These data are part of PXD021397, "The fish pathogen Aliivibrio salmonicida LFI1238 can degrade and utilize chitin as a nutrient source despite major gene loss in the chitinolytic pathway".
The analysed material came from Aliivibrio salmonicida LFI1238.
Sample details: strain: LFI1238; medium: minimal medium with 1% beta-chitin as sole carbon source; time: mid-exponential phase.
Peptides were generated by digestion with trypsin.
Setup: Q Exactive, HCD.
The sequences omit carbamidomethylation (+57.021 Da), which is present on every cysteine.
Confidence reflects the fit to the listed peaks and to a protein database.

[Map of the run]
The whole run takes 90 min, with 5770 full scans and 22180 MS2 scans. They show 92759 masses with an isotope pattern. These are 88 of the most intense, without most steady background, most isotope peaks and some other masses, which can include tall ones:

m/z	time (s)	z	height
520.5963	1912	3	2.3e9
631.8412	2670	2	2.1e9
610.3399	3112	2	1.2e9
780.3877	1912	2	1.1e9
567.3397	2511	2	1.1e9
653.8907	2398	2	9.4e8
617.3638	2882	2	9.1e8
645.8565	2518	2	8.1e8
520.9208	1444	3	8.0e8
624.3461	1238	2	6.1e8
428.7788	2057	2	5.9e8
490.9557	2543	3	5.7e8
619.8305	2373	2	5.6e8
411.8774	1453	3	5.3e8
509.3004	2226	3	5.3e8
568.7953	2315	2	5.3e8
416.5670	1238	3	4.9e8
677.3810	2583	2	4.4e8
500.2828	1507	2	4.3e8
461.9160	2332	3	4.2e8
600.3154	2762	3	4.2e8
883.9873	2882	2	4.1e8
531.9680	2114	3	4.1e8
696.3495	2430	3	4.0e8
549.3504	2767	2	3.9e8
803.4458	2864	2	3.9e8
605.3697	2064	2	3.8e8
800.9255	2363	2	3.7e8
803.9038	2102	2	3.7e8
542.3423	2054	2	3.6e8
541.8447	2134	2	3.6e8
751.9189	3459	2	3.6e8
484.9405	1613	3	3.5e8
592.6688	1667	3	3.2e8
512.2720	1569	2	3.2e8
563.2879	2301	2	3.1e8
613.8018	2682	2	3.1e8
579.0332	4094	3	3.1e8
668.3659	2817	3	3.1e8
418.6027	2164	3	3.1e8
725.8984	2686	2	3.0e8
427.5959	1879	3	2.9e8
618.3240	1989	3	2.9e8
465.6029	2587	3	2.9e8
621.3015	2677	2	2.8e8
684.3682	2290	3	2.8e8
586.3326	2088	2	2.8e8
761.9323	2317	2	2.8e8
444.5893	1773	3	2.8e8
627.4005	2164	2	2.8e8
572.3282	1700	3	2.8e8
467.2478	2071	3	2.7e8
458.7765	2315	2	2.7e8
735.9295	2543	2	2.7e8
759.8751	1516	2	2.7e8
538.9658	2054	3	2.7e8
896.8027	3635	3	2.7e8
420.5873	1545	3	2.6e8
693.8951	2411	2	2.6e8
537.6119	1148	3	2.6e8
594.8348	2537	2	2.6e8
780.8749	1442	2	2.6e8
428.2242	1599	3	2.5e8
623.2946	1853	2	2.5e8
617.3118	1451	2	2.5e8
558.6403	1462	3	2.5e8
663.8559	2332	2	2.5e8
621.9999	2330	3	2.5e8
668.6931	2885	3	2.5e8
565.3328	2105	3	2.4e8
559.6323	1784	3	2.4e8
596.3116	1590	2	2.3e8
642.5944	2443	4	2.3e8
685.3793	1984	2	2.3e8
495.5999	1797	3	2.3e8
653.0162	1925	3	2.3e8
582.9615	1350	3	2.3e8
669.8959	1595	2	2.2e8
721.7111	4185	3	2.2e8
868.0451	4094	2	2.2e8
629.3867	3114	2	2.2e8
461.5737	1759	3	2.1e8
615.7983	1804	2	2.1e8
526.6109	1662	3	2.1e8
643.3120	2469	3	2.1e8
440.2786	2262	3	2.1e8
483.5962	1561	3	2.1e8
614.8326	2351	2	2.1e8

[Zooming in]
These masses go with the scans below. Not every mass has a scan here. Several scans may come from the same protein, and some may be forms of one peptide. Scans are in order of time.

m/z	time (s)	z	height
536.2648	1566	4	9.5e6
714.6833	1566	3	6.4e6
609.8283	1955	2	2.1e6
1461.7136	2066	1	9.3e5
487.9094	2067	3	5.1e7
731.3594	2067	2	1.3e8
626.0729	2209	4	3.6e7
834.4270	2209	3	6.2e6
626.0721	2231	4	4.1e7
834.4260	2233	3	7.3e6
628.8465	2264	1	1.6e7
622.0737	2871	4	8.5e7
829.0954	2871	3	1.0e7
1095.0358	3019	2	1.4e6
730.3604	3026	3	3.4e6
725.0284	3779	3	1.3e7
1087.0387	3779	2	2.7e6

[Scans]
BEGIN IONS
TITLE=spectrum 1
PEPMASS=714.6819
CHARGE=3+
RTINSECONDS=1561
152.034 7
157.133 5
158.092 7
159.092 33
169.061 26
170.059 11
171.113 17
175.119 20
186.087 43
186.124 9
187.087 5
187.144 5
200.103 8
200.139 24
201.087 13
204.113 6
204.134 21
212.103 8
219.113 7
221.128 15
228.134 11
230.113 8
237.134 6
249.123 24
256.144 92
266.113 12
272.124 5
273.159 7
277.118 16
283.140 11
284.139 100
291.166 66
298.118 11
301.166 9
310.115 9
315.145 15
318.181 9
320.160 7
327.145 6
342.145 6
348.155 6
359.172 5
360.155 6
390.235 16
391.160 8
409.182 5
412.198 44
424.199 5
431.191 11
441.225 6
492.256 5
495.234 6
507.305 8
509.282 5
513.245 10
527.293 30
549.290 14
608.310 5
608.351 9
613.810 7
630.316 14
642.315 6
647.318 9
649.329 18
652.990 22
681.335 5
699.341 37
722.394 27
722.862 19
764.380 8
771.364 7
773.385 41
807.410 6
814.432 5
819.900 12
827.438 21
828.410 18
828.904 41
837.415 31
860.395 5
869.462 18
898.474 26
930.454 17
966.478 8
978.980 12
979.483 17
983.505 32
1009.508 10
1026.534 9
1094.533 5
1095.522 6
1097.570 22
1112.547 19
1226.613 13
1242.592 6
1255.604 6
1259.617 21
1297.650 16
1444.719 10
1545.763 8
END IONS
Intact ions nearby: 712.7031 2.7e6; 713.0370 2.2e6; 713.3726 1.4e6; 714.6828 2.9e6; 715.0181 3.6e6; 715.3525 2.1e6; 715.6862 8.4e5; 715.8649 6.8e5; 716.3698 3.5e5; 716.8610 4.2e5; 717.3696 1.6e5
Peptide matches:
#1 ANPWQTFAEAQAKGDHVSGK: 0.99
Protein: 30S ribosomal protein S1 (rpsA, B6EIY0)
Explained peaks: 158.092 = a2, 159.092 = immonium W, 169.061 = b2-NH3, 186.087 = b2, 186.124 = y2-H2O, 200.103 = internal AQ, 200.139 = internal AK, 201.087 = internal AE, 204.134 = y2, 212.103 = internal NP, 219.113 = internal FA, 221.128 = internal TF-CO, 230.113 = internal QT, 237.134 = internal HV, 249.123 = internal TF, 256.144 = internal PW-CO, 266.113 = b3-NH3, 272.124 = internal AEA, 273.159 = y3-H2O, 283.140 = b3, 284.139 = internal PW, 291.166 = y3, 310.115 = internal GDH, 315.145 = internal WQ, 320.160 = internal TFA, 348.155 = internal FAE, 390.235 = y4, 409.182 = internal GDHV, 412.198 = internal PWQ, 441.225 = y9-NH3^2+, 509.282 = y5-H2O, 513.245 = internal PWQT, 527.293 = y5, 549.290 = y11^2+, 613.810 = y12^2+, 642.315 = y6, 649.329 = y13^2+, 652.990 = y18^3+, 681.335 = y7-H2O, 699.341 = y7, 722.862 = y14^2+, 764.380 = y15-H2O^2+, 773.385 = y15^2+, 827.438 = y8, 828.410 = y16-H2O^2+, 828.904 = y16-NH3^2+, 837.415 = y16^2+, 898.474 = y9, 930.454 = y17^2+, 978.980 = y18^2+, 979.483 = y18^2+ isotope, 1009.508 = y10-NH3, 1026.534 = y10, 1097.570 = y11, 1226.613 = y12, 1297.650 = y13, 1444.719 = y14, 1545.763 = y15

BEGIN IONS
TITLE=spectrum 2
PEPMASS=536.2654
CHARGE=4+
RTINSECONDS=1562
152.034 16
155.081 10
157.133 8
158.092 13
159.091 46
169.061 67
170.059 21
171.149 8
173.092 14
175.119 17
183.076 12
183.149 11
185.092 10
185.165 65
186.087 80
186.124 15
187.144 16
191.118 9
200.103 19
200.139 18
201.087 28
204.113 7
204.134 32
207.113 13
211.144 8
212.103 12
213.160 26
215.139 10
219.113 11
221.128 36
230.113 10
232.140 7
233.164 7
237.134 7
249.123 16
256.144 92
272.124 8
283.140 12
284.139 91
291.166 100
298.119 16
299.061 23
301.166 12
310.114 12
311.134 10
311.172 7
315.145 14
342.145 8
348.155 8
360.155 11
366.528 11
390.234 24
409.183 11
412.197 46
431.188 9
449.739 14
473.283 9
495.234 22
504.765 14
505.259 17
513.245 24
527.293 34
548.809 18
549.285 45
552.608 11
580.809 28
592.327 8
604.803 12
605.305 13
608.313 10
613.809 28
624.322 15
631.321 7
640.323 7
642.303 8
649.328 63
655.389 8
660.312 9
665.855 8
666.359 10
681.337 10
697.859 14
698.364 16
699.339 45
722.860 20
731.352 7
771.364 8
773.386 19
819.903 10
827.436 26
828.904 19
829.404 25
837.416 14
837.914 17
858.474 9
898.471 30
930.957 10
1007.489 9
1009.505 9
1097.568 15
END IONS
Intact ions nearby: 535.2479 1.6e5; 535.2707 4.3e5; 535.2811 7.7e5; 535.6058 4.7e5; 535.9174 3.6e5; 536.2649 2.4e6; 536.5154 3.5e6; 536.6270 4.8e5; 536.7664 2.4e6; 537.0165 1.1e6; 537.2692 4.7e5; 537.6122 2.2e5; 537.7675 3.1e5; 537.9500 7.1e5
The same neutral mass as scan 1, at another charge and at about the same time. The peaks in common include scan 1's y9, y11, y11^2+, y12^2+, y13^2+, y14^2+, y15^2+ and y16^2+.
Peptide matches:
#1 ANPWQTFAEAQAKGDHVSGK: 0.99
Protein: 30S ribosomal protein S1 (rpsA, B6EIY0)
Explained peaks: 158.092 = a2, 159.091 = immonium W, 169.061 = b2-NH3, 173.092 = internal AE-CO, 183.076 = internal AE-H2O, 186.087 = b2, 186.124 = y2-H2O, 191.118 = internal FA-CO, 200.103 = internal AQ, 200.139 = internal AK, 201.087 = internal AE, 204.134 = y2, 212.103 = internal NP, 219.113 = internal FA, 221.128 = internal TF-CO, 230.113 = internal QT, 237.134 = internal HV, 249.123 = internal TF, 256.144 = internal PW-CO, 272.124 = internal AEA, 283.140 = b3, 284.139 = internal PW, 291.166 = y3, 310.114 = internal GDH, 315.145 = internal WQ, 348.155 = internal FAE, 366.528 = y11^3+, 390.234 = y4, 409.183 = internal GDHV, 412.197 = internal PWQ, 449.739 = y9^2+, 504.765 = y10-H2O^2+, 505.259 = y10-NH3^2+, 513.245 = internal PWQT, 527.293 = y5, 549.285 = y11^2+, 604.803 = y12-H2O^2+, 605.305 = y12-H2O^2+ isotope, 613.809 = y12^2+, 640.323 = y13-H2O^2+, 649.328 = y13^2+, 660.312 = internal PWQTF, 681.337 = y7-H2O, 699.339 = y7, 722.860 = y14^2+, 731.352 = internal PWQTFA, 773.386 = y15^2+, 827.436 = y8, 828.904 = y16-NH3^2+, 829.404 = y16-NH3^2+ isotope, 837.416 = y16^2+, 837.914 = y16^2+ isotope, 898.471 = y9, 1009.505 = y10-NH3, 1097.568 = y11

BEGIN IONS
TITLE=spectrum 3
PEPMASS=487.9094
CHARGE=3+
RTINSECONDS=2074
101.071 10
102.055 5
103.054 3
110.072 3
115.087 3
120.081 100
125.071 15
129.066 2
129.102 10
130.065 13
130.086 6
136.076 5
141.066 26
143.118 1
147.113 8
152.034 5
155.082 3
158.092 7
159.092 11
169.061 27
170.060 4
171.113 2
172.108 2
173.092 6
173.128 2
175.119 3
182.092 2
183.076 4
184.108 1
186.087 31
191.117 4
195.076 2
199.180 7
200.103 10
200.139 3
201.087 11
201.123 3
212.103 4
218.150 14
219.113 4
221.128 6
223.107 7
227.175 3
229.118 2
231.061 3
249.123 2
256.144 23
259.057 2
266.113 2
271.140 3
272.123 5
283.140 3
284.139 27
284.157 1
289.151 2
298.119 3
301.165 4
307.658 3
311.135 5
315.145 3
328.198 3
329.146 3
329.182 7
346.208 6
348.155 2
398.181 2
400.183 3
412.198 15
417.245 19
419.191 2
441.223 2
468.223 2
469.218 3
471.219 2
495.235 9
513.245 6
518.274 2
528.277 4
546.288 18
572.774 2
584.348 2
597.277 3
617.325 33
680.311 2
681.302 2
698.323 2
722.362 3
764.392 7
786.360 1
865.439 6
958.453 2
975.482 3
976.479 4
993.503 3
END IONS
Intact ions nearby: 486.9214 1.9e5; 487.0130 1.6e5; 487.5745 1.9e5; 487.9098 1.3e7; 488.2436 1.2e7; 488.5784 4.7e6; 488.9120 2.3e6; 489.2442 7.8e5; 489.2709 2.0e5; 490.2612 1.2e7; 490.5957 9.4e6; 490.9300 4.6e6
Against scan 1, this peptide measures about 680.32 Da lighter. Recurring here: scan 1's b2 and b3. Shifted by that mass: that scan's y9 to 218.150 (y2 here), y10 to 346.208 (y3 here), y11 to 417.245 (y4 here), y12 to 546.288 (y5 here), y13 to 617.325 (y6 here).
Peptide matches:
#1 ANPWQTFAEAQAK: 0.99
Protein: 30S ribosomal protein S1 (rpsA, B6EIY0)
Explained peaks: 101.071 = immonium Q, 102.055 = immonium E, 120.081 = immonium F, 129.102 = y1-H2O, 130.086 = y1-NH3, 147.113 = y1, 158.092 = a2, 159.092 = immonium W, 169.061 = b2-NH3, 172.108 = internal AQ-CO, 173.092 = internal AE-CO, 183.076 = internal AE-H2O, 184.108 = internal NP-CO, 186.087 = b2, 191.117 = internal FA-CO, 200.103 = internal AQ, 200.139 = y2-H2O, 201.087 = internal AE, 201.123 = y2-NH3, 212.103 = internal NP, 218.150 = y2, 219.113 = internal FA, 221.128 = internal TF-CO, 249.123 = internal TF, 256.144 = internal PW-CO, 266.113 = b3-NH3, 271.140 = internal AQA, 272.123 = internal AEA, 283.140 = b3, 284.139 = internal PW, 311.135 = internal EAQ-H2O, 315.145 = internal WQ, 328.198 = y3-H2O, 329.146 = internal EAQ, 329.182 = y3-NH3, 346.208 = y3, 348.155 = internal FAE, 398.181 = internal NPW, 400.183 = internal AEAQ, 412.198 = internal PWQ, 417.245 = y4, 419.191 = internal FAEA, 441.223 = a4, 469.218 = b4, 513.245 = internal PWQT, 528.277 = y5-H2O, 546.288 = y5, 597.277 = b5, 617.325 = y6, 680.311 = b6-H2O, 681.302 = b6-NH3, 698.323 = b6, 764.392 = y7, 865.439 = y8, 975.482 = y9-H2O, 976.479 = y9-NH3, 993.503 = y9

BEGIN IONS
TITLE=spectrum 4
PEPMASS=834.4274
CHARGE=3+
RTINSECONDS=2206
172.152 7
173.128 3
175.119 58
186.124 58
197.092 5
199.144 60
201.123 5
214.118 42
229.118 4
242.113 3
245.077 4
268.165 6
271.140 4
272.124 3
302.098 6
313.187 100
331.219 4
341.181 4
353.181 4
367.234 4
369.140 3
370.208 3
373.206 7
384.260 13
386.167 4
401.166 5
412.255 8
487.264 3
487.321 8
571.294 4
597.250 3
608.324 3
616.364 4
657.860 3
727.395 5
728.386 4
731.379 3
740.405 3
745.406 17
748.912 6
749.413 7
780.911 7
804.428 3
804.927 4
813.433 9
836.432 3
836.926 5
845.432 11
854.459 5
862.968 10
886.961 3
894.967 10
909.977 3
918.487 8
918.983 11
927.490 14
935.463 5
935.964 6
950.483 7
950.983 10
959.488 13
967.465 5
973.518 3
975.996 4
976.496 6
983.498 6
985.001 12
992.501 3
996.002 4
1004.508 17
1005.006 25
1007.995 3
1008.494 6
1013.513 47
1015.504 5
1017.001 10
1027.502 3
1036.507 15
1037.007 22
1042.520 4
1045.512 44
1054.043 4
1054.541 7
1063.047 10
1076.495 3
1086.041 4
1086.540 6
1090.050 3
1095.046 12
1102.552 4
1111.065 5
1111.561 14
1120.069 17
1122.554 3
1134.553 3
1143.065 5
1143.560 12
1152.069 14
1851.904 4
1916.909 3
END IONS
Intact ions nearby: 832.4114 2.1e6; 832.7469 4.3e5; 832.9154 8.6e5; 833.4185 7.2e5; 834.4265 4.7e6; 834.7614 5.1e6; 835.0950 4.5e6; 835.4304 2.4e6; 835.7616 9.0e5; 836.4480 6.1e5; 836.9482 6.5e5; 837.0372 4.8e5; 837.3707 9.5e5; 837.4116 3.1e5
Peptide matches:
#1 VVNVGDEVEVM[+15.9949]VLEIDEERRR: 0.99
Protein: 30S ribosomal protein S1 (rpsA, B6EIY0)
Explained peaks: 175.119 = y1, 186.124 = internal VN-CO, 199.144 = b2, 201.123 = internal EV-CO, 214.118 = internal VN, 229.118 = internal EV, 245.077 = internal DE, 271.140 = internal NVG, 272.124 = internal VGD, 302.098 = internal GDE, 313.187 = b3, 331.219 = y2, 370.208 = internal VNVG, 373.206 = y5^2+, 384.260 = a4, 386.167 = internal NVGD, 401.166 = internal VGDE, 412.255 = b4, 487.264 = y7^2+, 487.321 = y3, 571.294 = internal EERR, 608.324 = y9^2+, 616.364 = y4, 657.860 = y10^2+, 727.395 = y5-H2O, 728.386 = y5-NH3, 731.379 = y11^2+, 745.406 = y5, 748.912 = y12-CH4SO^2+, 749.413 = y12-CH4SO^2+ isotope, 780.911 = y12^2+, 813.433 = y13-CH4SO^2+, 836.432 = y13-H2O^2+, 836.926 = y13-NH3^2+, 845.432 = y13^2+, 862.968 = y14-CH4SO^2+, 894.967 = y14^2+, 927.490 = y15-CH4SO^2+, 950.483 = y15-H2O^2+, 950.983 = y15-NH3^2+, 959.488 = y15^2+, 973.518 = y7, 985.001 = y16-CH4SO^2+, 1007.995 = y16-H2O^2+, 1008.494 = y16-NH3^2+, 1013.513 = y17-CH4SO^2+, 1017.001 = y16^2+, 1036.507 = y17-H2O^2+, 1037.007 = y17-NH3^2+, 1045.512 = y17^2+, 1063.047 = y18-CH4SO^2+, 1086.540 = y18-NH3^2+, 1095.046 = y18^2+, 1102.552 = y8, 1120.069 = y19-CH4SO^2+, 1143.065 = y19-H2O^2+, 1143.560 = y19-NH3^2+, 1152.069 = y19^2+

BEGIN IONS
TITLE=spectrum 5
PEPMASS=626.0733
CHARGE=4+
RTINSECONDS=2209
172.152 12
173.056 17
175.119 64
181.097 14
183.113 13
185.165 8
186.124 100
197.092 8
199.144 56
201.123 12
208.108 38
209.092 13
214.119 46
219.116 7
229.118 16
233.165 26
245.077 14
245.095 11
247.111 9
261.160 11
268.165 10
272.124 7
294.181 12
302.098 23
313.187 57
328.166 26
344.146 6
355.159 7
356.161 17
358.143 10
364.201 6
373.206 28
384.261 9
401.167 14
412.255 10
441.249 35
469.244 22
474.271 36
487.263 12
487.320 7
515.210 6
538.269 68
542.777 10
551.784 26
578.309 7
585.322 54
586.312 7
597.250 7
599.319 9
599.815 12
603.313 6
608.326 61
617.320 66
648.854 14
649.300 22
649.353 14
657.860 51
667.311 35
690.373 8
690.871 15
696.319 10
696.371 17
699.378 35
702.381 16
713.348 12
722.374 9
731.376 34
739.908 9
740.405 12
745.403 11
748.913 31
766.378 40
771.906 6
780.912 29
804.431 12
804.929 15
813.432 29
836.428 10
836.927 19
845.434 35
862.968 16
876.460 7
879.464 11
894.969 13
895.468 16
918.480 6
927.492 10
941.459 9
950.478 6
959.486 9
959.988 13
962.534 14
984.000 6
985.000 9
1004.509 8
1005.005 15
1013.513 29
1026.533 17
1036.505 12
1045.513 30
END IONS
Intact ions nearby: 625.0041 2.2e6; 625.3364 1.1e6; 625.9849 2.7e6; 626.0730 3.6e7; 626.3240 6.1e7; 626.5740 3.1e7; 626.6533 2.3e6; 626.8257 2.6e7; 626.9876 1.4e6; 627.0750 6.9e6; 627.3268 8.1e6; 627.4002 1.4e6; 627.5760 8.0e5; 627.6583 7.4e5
The same neutral mass as scan 4, at another charge and at about the same time. Shared peaks include scan 4's y9^2+, y10^2+, y11^2+, y12^2+, y13^2+, y14^2+, y15^2+ and y17^2+.
Peptide matches:
#1 VVNVGDEVEVM[+15.9949]VLEIDEERRR: 0.99
Protein: 30S ribosomal protein S1 (rpsA, B6EIY0)
Explained peaks: 175.119 = y1, 199.144 = b2, 272.124 = internal VGD, 302.098 = internal GDE, 313.187 = b3, 344.146 = internal DEV, 364.201 = y5-H2O^2+, 373.206 = y5^2+, 384.261 = a4, 401.167 = internal VGDE, 412.255 = b4, 487.263 = y7^2+, 487.320 = y3, 542.777 = y8-H2O^2+, 551.784 = y8^2+, 599.319 = y9-H2O^2+, 599.815 = y9-NH3^2+, 608.326 = y9^2+, 648.854 = y10-H2O^2+, 649.353 = y10-NH3^2+, 657.860 = y10^2+, 696.319 = b7-NH3, 699.378 = y11-CH4SO^2+, 713.348 = b7, 722.374 = y11-H2O^2+, 731.376 = y11^2+, 745.403 = y5, 748.913 = y12-CH4SO^2+, 771.906 = y12-H2O^2+, 780.912 = y12^2+, 813.432 = y13-CH4SO^2+, 836.428 = y13-H2O^2+, 836.927 = y13-NH3^2+, 845.434 = y13^2+, 862.968 = y14-CH4SO^2+, 894.969 = y14^2+, 895.468 = y14^2+ isotope, 927.492 = y15-CH4SO^2+, 941.459 = b9, 950.478 = y15-H2O^2+, 959.486 = y15^2+, 959.988 = y15^2+ isotope, 1013.513 = y17-CH4SO^2+, 1036.505 = y17-H2O^2+, 1045.513 = y17^2+

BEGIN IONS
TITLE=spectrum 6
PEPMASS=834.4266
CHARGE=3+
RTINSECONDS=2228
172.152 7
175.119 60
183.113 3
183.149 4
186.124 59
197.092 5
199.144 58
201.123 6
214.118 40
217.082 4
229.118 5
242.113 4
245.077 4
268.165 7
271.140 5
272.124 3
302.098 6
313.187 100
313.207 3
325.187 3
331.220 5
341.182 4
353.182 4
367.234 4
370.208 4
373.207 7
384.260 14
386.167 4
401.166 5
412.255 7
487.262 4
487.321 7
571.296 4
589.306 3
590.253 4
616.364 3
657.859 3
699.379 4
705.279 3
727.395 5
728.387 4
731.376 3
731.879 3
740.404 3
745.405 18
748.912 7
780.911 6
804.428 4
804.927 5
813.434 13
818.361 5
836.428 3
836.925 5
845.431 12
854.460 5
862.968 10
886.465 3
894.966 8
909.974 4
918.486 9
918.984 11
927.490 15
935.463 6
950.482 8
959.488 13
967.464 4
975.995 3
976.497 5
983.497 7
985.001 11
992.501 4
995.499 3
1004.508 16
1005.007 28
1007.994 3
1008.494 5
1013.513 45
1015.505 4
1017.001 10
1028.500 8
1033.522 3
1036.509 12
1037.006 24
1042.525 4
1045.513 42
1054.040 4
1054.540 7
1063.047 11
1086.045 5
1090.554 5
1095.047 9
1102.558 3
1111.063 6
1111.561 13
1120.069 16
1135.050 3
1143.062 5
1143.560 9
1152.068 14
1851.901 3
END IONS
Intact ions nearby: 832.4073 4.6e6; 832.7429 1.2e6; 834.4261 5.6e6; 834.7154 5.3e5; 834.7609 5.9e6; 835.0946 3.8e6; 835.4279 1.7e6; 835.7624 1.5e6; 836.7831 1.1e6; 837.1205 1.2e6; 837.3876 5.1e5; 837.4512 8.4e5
Same precursor as scan 4 and at about the same time. Recurring here: scan 4's y12^2+, y13^2+, y14^2+, y15^2+, y16^2+, y17^2+, y18^2+ and y19^2+.
Peptide matches:
#1 VVNVGDEVEVM[+15.9949]VLEIDEERRR: 0.99
Protein: 30S ribosomal protein S1 (rpsA, B6EIY0)
Explained peaks: 175.119 = y1, 186.124 = internal VN-CO, 199.144 = b2, 201.123 = internal EV-CO, 214.118 = internal VN, 217.082 = internal DE-CO, 229.118 = internal EV, 245.077 = internal DE, 271.140 = internal NVG, 272.124 = internal VGD, 302.098 = internal GDE, 313.187 = b3, 313.207 = y2-H2O, 331.220 = y2, 370.208 = internal VNVG, 373.207 = y5^2+, 384.260 = a4, 386.167 = internal NVGD, 401.166 = internal VGDE, 412.255 = b4, 487.262 = y7^2+, 487.321 = y3, 571.296 = internal EERR, 616.364 = y4, 657.859 = y10^2+, 699.379 = y11-CH4SO^2+, 727.395 = y5-H2O, 731.376 = y11^2+, 731.879 = y11^2+ isotope, 745.405 = y5, 748.912 = y12-CH4SO^2+, 780.911 = y12^2+, 813.434 = y13-CH4SO^2+, 836.428 = y13-H2O^2+, 836.925 = y13-NH3^2+, 845.431 = y13^2+, 862.968 = y14-CH4SO^2+, 894.966 = y14^2+, 927.490 = y15-CH4SO^2+, 950.482 = y15-H2O^2+, 959.488 = y15^2+, 985.001 = y16-CH4SO^2+, 1007.994 = y16-H2O^2+, 1008.494 = y16-NH3^2+, 1013.513 = y17-CH4SO^2+, 1017.001 = y16^2+, 1036.509 = y17-H2O^2+, 1037.006 = y17-NH3^2+, 1045.513 = y17^2+, 1063.047 = y18-CH4SO^2+, 1095.047 = y18^2+, 1102.558 = y8, 1120.069 = y19-CH4SO^2+, 1143.062 = y19-H2O^2+, 1143.560 = y19-NH3^2+, 1152.068 = y19^2+

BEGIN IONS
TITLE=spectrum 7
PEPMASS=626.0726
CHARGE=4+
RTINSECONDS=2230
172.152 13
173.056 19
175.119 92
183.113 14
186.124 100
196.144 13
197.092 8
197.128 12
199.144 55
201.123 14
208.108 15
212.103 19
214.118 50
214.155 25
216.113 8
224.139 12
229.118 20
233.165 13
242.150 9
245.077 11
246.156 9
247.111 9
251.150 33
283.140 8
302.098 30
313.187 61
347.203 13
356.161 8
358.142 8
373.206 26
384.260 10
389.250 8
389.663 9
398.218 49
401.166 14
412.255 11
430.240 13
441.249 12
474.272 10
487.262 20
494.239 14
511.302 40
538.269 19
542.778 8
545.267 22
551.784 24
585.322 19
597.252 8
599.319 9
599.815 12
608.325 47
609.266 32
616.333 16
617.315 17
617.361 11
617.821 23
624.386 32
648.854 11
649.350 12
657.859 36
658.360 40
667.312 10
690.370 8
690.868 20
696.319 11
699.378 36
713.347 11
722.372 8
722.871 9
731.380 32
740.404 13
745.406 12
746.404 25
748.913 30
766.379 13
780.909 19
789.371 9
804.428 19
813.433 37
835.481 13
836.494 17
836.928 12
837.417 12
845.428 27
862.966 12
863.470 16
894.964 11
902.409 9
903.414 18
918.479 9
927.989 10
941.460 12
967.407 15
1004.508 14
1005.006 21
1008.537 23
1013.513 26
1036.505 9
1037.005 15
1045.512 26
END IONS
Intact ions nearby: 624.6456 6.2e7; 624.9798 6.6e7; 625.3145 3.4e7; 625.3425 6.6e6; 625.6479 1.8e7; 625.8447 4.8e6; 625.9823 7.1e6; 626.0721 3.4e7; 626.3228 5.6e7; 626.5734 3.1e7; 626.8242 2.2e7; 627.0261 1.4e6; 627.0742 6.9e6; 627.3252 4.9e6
The same neutral mass as scan 4, in a different charge state and at about the same time. Shared peaks include that scan's y7^2+, y9^2+, y10^2+, y11^2+, y12^2+, y13^2+, y14^2+ and y17^2+.
Peptide matches:
#1 VVNVGDEVEVM[+15.9949]VLEIDEERRR: 0.99
Protein: 30S ribosomal protein S1 (rpsA, B6EIY0)
Explained peaks: 175.119 = y1, 199.144 = b2, 302.098 = internal GDE, 313.187 = b3, 373.206 = y5^2+, 384.260 = a4, 401.166 = internal VGDE, 412.255 = b4, 487.262 = y7^2+, 542.778 = y8-H2O^2+, 551.784 = y8^2+, 599.319 = y9-H2O^2+, 599.815 = y9-NH3^2+, 608.325 = y9^2+, 648.854 = y10-H2O^2+, 649.350 = y10-NH3^2+, 657.859 = y10^2+, 658.360 = y10^2+ isotope, 696.319 = b7-NH3, 699.378 = y11-CH4SO^2+, 713.347 = b7, 722.372 = y11-H2O^2+, 722.871 = y11-NH3^2+, 731.380 = y11^2+, 745.406 = y5, 748.913 = y12-CH4SO^2+, 780.909 = y12^2+, 813.433 = y13-CH4SO^2+, 845.428 = y13^2+, 862.966 = y14-CH4SO^2+, 863.470 = y14-CH4SO^2+ isotope, 894.964 = y14^2+, 941.460 = b9, 1013.513 = y17-CH4SO^2+, 1036.505 = y17-H2O^2+, 1037.005 = y17-NH3^2+, 1045.512 = y17^2+
Likely co-fragmented peptide: IHFIIPGGAGGGWDM[+15.9949]TAR [z=3] - 246.156 = y2, 251.150 = b2, 347.203 = y3, 398.218 = b3, 494.239 = y4, 511.302 = b4, 609.266 = y5, 624.386 = b5, 835.481 = b8

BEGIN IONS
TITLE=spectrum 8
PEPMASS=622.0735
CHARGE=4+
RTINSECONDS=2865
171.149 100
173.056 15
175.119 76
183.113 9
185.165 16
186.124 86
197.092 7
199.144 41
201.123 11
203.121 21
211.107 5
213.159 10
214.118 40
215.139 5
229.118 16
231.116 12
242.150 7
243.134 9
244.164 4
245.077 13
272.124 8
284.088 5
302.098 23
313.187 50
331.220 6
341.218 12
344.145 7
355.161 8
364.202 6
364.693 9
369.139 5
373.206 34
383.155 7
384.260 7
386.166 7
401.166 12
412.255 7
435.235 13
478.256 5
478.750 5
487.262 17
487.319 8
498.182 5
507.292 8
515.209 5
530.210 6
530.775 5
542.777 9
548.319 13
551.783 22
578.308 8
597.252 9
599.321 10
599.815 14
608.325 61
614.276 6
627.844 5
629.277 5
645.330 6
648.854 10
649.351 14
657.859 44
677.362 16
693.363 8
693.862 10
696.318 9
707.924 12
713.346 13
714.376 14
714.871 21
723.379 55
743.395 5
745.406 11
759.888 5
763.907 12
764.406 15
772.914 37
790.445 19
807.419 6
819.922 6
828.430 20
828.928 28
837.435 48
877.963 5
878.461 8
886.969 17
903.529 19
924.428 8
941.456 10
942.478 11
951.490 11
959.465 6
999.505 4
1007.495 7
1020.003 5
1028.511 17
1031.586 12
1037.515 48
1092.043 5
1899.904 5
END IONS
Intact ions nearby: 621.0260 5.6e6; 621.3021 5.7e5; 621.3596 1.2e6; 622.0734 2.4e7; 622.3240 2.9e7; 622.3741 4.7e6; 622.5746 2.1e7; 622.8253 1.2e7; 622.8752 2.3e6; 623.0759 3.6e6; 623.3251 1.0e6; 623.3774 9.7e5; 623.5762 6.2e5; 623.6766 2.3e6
Relative to scan 6, the neutral mass is about 15.99 Da lighter. Recurring here: that scan's b4, y1, y2, y3, y5, y5^2+, y7^2+ and y10^2+. Moved by the same mass, divided by the ion's charge: that scan's y11^2+ to 723.379, y12^2+ to 772.914, y13^2+ to 837.435, y14^2+ to 886.969, y15^2+ to 951.490.
Peptide matches:
#1 VVNVGDEVEVMVLEIDEERRR: 0.99
Protein: 30S ribosomal protein S1 (rpsA, B6EIY0)
Explained peaks: 171.149 = a2, 173.056 = internal GD, 175.119 = y1, 186.124 = internal VN-CO, 199.144 = b2, 201.123 = internal EV-CO, 203.121 = internal VM-CO, 211.107 = internal EV-H2O, 214.118 = internal VN, 215.139 = internal LE-CO, 229.118 = internal EV, 231.116 = internal VM, 243.134 = internal LE, 244.164 = y3^2+, 245.077 = internal DE, 272.124 = internal VGD, 284.088 = internal GDE-H2O, 302.098 = internal GDE, 313.187 = b3, 331.220 = y2, 344.145 = internal DEV, 364.202 = y5-H2O^2+, 364.693 = y5-NH3^2+, 373.206 = y5^2+, 384.260 = a4, 386.166 = internal NVGD, 401.166 = internal VGDE, 412.255 = b4, 478.256 = y7-H2O^2+, 478.750 = y7-NH3^2+, 487.262 = y7^2+, 487.319 = y3, 542.777 = y8-H2O^2+, 551.783 = y8^2+, 599.321 = y9-H2O^2+, 599.815 = y9-NH3^2+, 608.325 = y9^2+, 648.854 = y10-H2O^2+, 649.351 = y10-NH3^2+, 657.859 = y10^2+, 696.318 = b7-NH3, 713.346 = b7, 714.376 = y11-H2O^2+, 714.871 = y11-NH3^2+, 723.379 = y11^2+, 745.406 = y5, 763.907 = y12-H2O^2+, 764.406 = y12-NH3^2+, 772.914 = y12^2+, 828.430 = y13-H2O^2+, 828.928 = y13-NH3^2+, 837.435 = y13^2+, 877.963 = y14-H2O^2+, 878.461 = y14-NH3^2+, 886.969 = y14^2+, 924.428 = b9-NH3, 941.456 = b9, 942.478 = y15-H2O^2+, 951.490 = y15^2+, 1028.511 = y17-H2O^2+, 1037.515 = y17^2+
Likely co-fragmented peptide: VLQLLELPYR [z=2] - 213.159 = b2, 341.218 = b3, 435.235 = y3, 548.319 = y4, 677.362 = y5, 790.445 = y6, 903.529 = y7, 1031.586 = y8

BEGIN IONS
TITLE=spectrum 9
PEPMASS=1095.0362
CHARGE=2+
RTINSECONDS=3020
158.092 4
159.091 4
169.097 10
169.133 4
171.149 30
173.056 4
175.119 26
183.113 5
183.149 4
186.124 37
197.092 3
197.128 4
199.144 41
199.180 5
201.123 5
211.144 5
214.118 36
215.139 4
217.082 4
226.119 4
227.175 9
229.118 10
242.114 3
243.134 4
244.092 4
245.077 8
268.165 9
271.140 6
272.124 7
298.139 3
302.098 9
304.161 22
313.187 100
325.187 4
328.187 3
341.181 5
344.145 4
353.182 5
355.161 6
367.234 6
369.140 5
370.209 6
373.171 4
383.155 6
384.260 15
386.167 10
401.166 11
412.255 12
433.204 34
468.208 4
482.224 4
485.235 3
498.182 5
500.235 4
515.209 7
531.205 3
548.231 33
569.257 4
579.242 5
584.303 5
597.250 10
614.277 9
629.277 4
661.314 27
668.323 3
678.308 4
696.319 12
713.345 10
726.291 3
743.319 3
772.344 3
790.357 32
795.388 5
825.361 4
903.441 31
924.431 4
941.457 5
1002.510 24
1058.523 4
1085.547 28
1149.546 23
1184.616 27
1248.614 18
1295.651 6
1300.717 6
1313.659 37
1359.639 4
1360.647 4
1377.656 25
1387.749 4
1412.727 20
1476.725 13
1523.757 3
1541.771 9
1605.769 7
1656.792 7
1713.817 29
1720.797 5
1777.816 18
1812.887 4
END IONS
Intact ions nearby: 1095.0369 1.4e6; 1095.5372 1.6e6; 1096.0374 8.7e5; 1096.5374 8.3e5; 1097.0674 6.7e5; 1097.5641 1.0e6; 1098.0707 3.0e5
Compared with scan 6, the neutral mass is about 312.20 Da lighter. Shared peaks include scan 6's b2, b3, b4 and y1. Moved by the same mass: that scan's y4 to 304.161 (y2 here), y5 to 433.204 (y3 here), y8 to 790.357 (y6 here).
Peptide matches:
#1 VVNVGDEVEVM[+15.9949]VLEIDEER: 0.99
Protein: 30S ribosomal protein S1 (rpsA, B6EIY0)
Explained peaks: 158.092 = y1-NH3, 171.149 = a2, 173.056 = internal GD, 175.119 = y1, 186.124 = internal VN-CO, 199.144 = b2, 201.123 = internal EV-CO, 214.118 = internal VN, 215.139 = internal LE-CO, 217.082 = internal DE-CO, 229.118 = internal EV, 243.134 = internal LE, 245.077 = internal DE, 271.140 = internal NVG, 272.124 = internal VGD, 302.098 = internal GDE, 304.161 = y2, 313.187 = b3, 328.187 = internal VEV, 344.145 = internal DEV, 370.209 = internal VNVG, 384.260 = a4, 386.167 = internal NVGD, 401.166 = internal VGDE, 412.255 = b4, 433.204 = y3, 531.205 = y4-NH3, 548.231 = y4, 584.303 = b6, 661.314 = y5, 696.319 = b7-NH3, 713.345 = b7, 772.344 = y6-H2O, 790.357 = y6, 795.388 = b8-NH3, 903.441 = y7, 924.431 = b9-NH3, 941.457 = b9, 1002.510 = y8, 1085.547 = y9-CH4SO, 1149.546 = y9, 1184.616 = y10-CH4SO, 1248.614 = y10, 1313.659 = y11-CH4SO, 1359.639 = y11-H2O, 1360.647 = y11-H2O isotope, 1377.656 = y11, 1412.727 = y12-CH4SO, 1476.725 = y12, 1541.771 = y13-CH4SO, 1605.769 = y13, 1656.792 = y14-CH4SO, 1713.817 = y15-CH4SO, 1720.797 = y14, 1777.816 = y15, 1812.887 = y16-CH4SO

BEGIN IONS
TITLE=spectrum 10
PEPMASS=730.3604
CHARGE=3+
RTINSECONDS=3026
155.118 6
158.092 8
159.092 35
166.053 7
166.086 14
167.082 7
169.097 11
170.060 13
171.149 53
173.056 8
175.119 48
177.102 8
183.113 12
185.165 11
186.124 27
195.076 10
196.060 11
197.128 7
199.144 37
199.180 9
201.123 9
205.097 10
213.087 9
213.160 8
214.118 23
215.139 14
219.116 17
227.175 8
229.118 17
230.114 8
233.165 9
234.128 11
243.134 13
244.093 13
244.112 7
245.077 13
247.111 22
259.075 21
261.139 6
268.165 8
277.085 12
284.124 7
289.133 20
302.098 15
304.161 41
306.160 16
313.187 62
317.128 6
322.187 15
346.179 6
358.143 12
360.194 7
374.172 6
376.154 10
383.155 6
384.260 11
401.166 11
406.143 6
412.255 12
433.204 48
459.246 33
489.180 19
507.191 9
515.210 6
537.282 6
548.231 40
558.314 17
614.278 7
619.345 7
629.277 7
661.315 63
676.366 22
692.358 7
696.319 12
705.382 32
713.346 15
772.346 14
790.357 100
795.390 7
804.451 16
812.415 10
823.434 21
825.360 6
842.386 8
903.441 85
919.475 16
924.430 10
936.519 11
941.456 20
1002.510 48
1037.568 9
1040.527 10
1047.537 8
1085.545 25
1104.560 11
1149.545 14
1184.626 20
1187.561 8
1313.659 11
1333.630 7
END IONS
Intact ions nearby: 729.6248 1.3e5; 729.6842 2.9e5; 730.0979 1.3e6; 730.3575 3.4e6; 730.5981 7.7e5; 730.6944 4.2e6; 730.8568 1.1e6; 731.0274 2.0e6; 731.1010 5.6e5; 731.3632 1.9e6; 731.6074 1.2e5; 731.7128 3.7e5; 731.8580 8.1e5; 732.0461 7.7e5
The same neutral mass as scan 9, in a different charge state and at about the same time. The peaks in common include that scan's y2, y3, y4, y5, y6, y7, y8 and y9.
Peptide matches:
#1 VVNVGDEVEVM[+15.9949]VLEIDEER: 0.99
Protein: 30S ribosomal protein S1 (rpsA, B6EIY0)
Explained peaks: 158.092 = y1-NH3, 171.149 = a2, 173.056 = internal GD, 175.119 = y1, 185.165 = internal VL-CO, 186.124 = internal VN-CO, 199.144 = b2, 201.123 = internal EV-CO, 213.160 = internal VL, 214.118 = internal VN, 215.139 = internal LE-CO, 219.116 = internal VM[+15.9949]-CO, 229.118 = internal EV, 243.134 = internal LE, 245.077 = internal DE, 247.111 = internal VM[+15.9949], 302.098 = internal GDE, 304.161 = y2, 313.187 = b3, 346.179 = internal VM[+15.9949]V, 358.143 = internal EVM[+15.9949]-H2O, 360.194 = internal M[+15.9949]VL, 376.154 = internal EVM[+15.9949], 384.260 = a4, 401.166 = internal VGDE, 412.255 = b4, 433.204 = y3, 548.231 = y4, 661.315 = y5, 696.319 = b7-NH3, 713.346 = b7, 772.346 = y6-H2O, 790.357 = y6, 795.390 = b8-NH3, 812.415 = b8, 903.441 = y7, 924.430 = b9-NH3, 941.456 = b9, 1002.510 = y8, 1040.527 = b10, 1085.545 = y9-CH4SO, 1149.545 = y9, 1187.561 = b11, 1313.659 = y11-CH4SO
Likely co-fragmented peptide: WFNEEKGFGFITQDNGGADVFVHFR [z=4] - 322.187 = y2, 459.246 = y3, 558.314 = y4, 705.382 = y5, 804.451 = y6, 919.475 = y7, 1047.537 = y9, 1104.560 = y10, 1333.630 = y12

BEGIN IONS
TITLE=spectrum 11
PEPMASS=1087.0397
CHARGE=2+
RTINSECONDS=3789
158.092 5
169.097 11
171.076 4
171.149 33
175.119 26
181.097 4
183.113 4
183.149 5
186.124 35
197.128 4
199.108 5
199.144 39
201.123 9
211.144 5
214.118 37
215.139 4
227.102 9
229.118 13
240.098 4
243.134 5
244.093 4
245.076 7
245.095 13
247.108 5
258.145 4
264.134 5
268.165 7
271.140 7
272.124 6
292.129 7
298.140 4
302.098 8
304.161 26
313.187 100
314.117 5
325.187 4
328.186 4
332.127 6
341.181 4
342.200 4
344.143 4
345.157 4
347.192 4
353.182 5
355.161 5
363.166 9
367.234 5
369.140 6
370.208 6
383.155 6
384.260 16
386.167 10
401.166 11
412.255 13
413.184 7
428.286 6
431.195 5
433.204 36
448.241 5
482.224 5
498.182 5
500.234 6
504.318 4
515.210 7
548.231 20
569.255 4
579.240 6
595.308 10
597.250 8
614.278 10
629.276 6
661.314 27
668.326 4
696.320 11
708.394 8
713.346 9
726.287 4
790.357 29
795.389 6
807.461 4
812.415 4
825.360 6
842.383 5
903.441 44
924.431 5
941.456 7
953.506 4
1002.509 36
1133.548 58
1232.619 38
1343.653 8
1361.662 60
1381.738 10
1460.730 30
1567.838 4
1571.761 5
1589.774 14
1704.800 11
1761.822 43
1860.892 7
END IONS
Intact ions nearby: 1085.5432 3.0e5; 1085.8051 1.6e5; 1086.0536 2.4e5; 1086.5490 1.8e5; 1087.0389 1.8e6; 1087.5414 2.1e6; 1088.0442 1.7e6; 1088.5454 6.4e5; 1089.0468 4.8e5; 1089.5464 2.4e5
Relative to scan 9, this peptide measures about 15.99 Da lighter. The peaks in common include scan 9's y1, y2, y3, y4, y5, y6, y7 and y8. Moved by the same mass: scan 9's y9 to 1133.548, y10 to 1232.619, y11 to 1361.662, y12 to 1460.730, y13 to 1589.774.
Peptide matches:
#1 VVNVGDEVEVMVLEIDEER: 0.99
Protein: 30S ribosomal protein S1 (rpsA, B6EIY0)
Explained peaks: 158.092 = y1-NH3, 171.149 = a2, 175.119 = y1, 186.124 = internal VN-CO, 199.144 = b2, 201.123 = internal EV-CO, 214.118 = internal VN, 215.139 = internal LE-CO, 229.118 = internal EV, 243.134 = internal LE, 245.076 = internal DE, 271.140 = internal NVG, 272.124 = internal VGD, 302.098 = internal GDE, 304.161 = y2, 313.187 = b3, 328.186 = internal VEV, 342.200 = internal VLE, 344.143 = internal DEV, 370.208 = internal VNVG, 384.260 = a4, 386.167 = internal NVGD, 401.166 = internal VGDE, 412.255 = b4, 433.204 = y3, 548.231 = y4, 661.314 = y5, 696.320 = b7-NH3, 713.346 = b7, 790.357 = y6, 795.389 = y13^2+, 812.415 = b8, 903.441 = y7, 924.431 = b9-NH3, 941.456 = b9, 1002.509 = y8, 1133.548 = y9, 1232.619 = y10, 1343.653 = y11-H2O, 1361.662 = y11, 1460.730 = y12, 1571.761 = y13-H2O, 1589.774 = y13, 1704.800 = y14, 1761.822 = y15, 1860.892 = y16
Likely co-fragmented peptide: QYAPM[+15.9949]SVFDQALVIFTAEK [z=2] - 292.129 = b2, 347.192 = y3, 363.166 = b3, 448.241 = y4, 595.308 = y5, 708.394 = y6, 807.461 = y7, 1381.738 = y12, 1567.838 = y14

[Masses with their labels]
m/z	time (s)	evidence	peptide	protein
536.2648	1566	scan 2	ANPWQTFAEAQAKGDHVSGK	rpsA
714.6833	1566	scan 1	ANPWQTFAEAQAKGDHVSGK	rpsA
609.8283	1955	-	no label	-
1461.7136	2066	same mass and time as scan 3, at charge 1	ANPWQTFAEAQAK	rpsA
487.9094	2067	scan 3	ANPWQTFAEAQAK	rpsA
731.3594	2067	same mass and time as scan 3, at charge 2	ANPWQTFAEAQAK	rpsA
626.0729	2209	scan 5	VVNVGDEVEVM[+15.9949]VLEIDEERRR	rpsA
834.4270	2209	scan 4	VVNVGDEVEVM[+15.9949]VLEIDEERRR	rpsA
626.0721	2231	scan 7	VVNVGDEVEVM[+15.9949]VLEIDEERRR	rpsA
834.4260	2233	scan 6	VVNVGDEVEVM[+15.9949]VLEIDEERRR	rpsA
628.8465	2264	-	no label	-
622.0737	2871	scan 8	VVNVGDEVEVMVLEIDEERRR	rpsA
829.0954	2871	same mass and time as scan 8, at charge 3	VVNVGDEVEVMVLEIDEERRR	rpsA
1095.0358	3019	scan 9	VVNVGDEVEVM[+15.9949]VLEIDEER	rpsA
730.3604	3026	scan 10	VVNVGDEVEVM[+15.9949]VLEIDEER	rpsA
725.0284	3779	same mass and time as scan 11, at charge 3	VVNVGDEVEVMVLEIDEER	rpsA
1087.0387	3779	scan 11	VVNVGDEVEVMVLEIDEER	rpsA

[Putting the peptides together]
- Scans 1, 2, 3, 4, 5, 6, 7, 8, 9, 10 and 11: 4 peptides of 30S ribosomal protein S1 (rpsA, B6EIY0). These scans cover residues 321-341 and 351-370 of its 557 residues.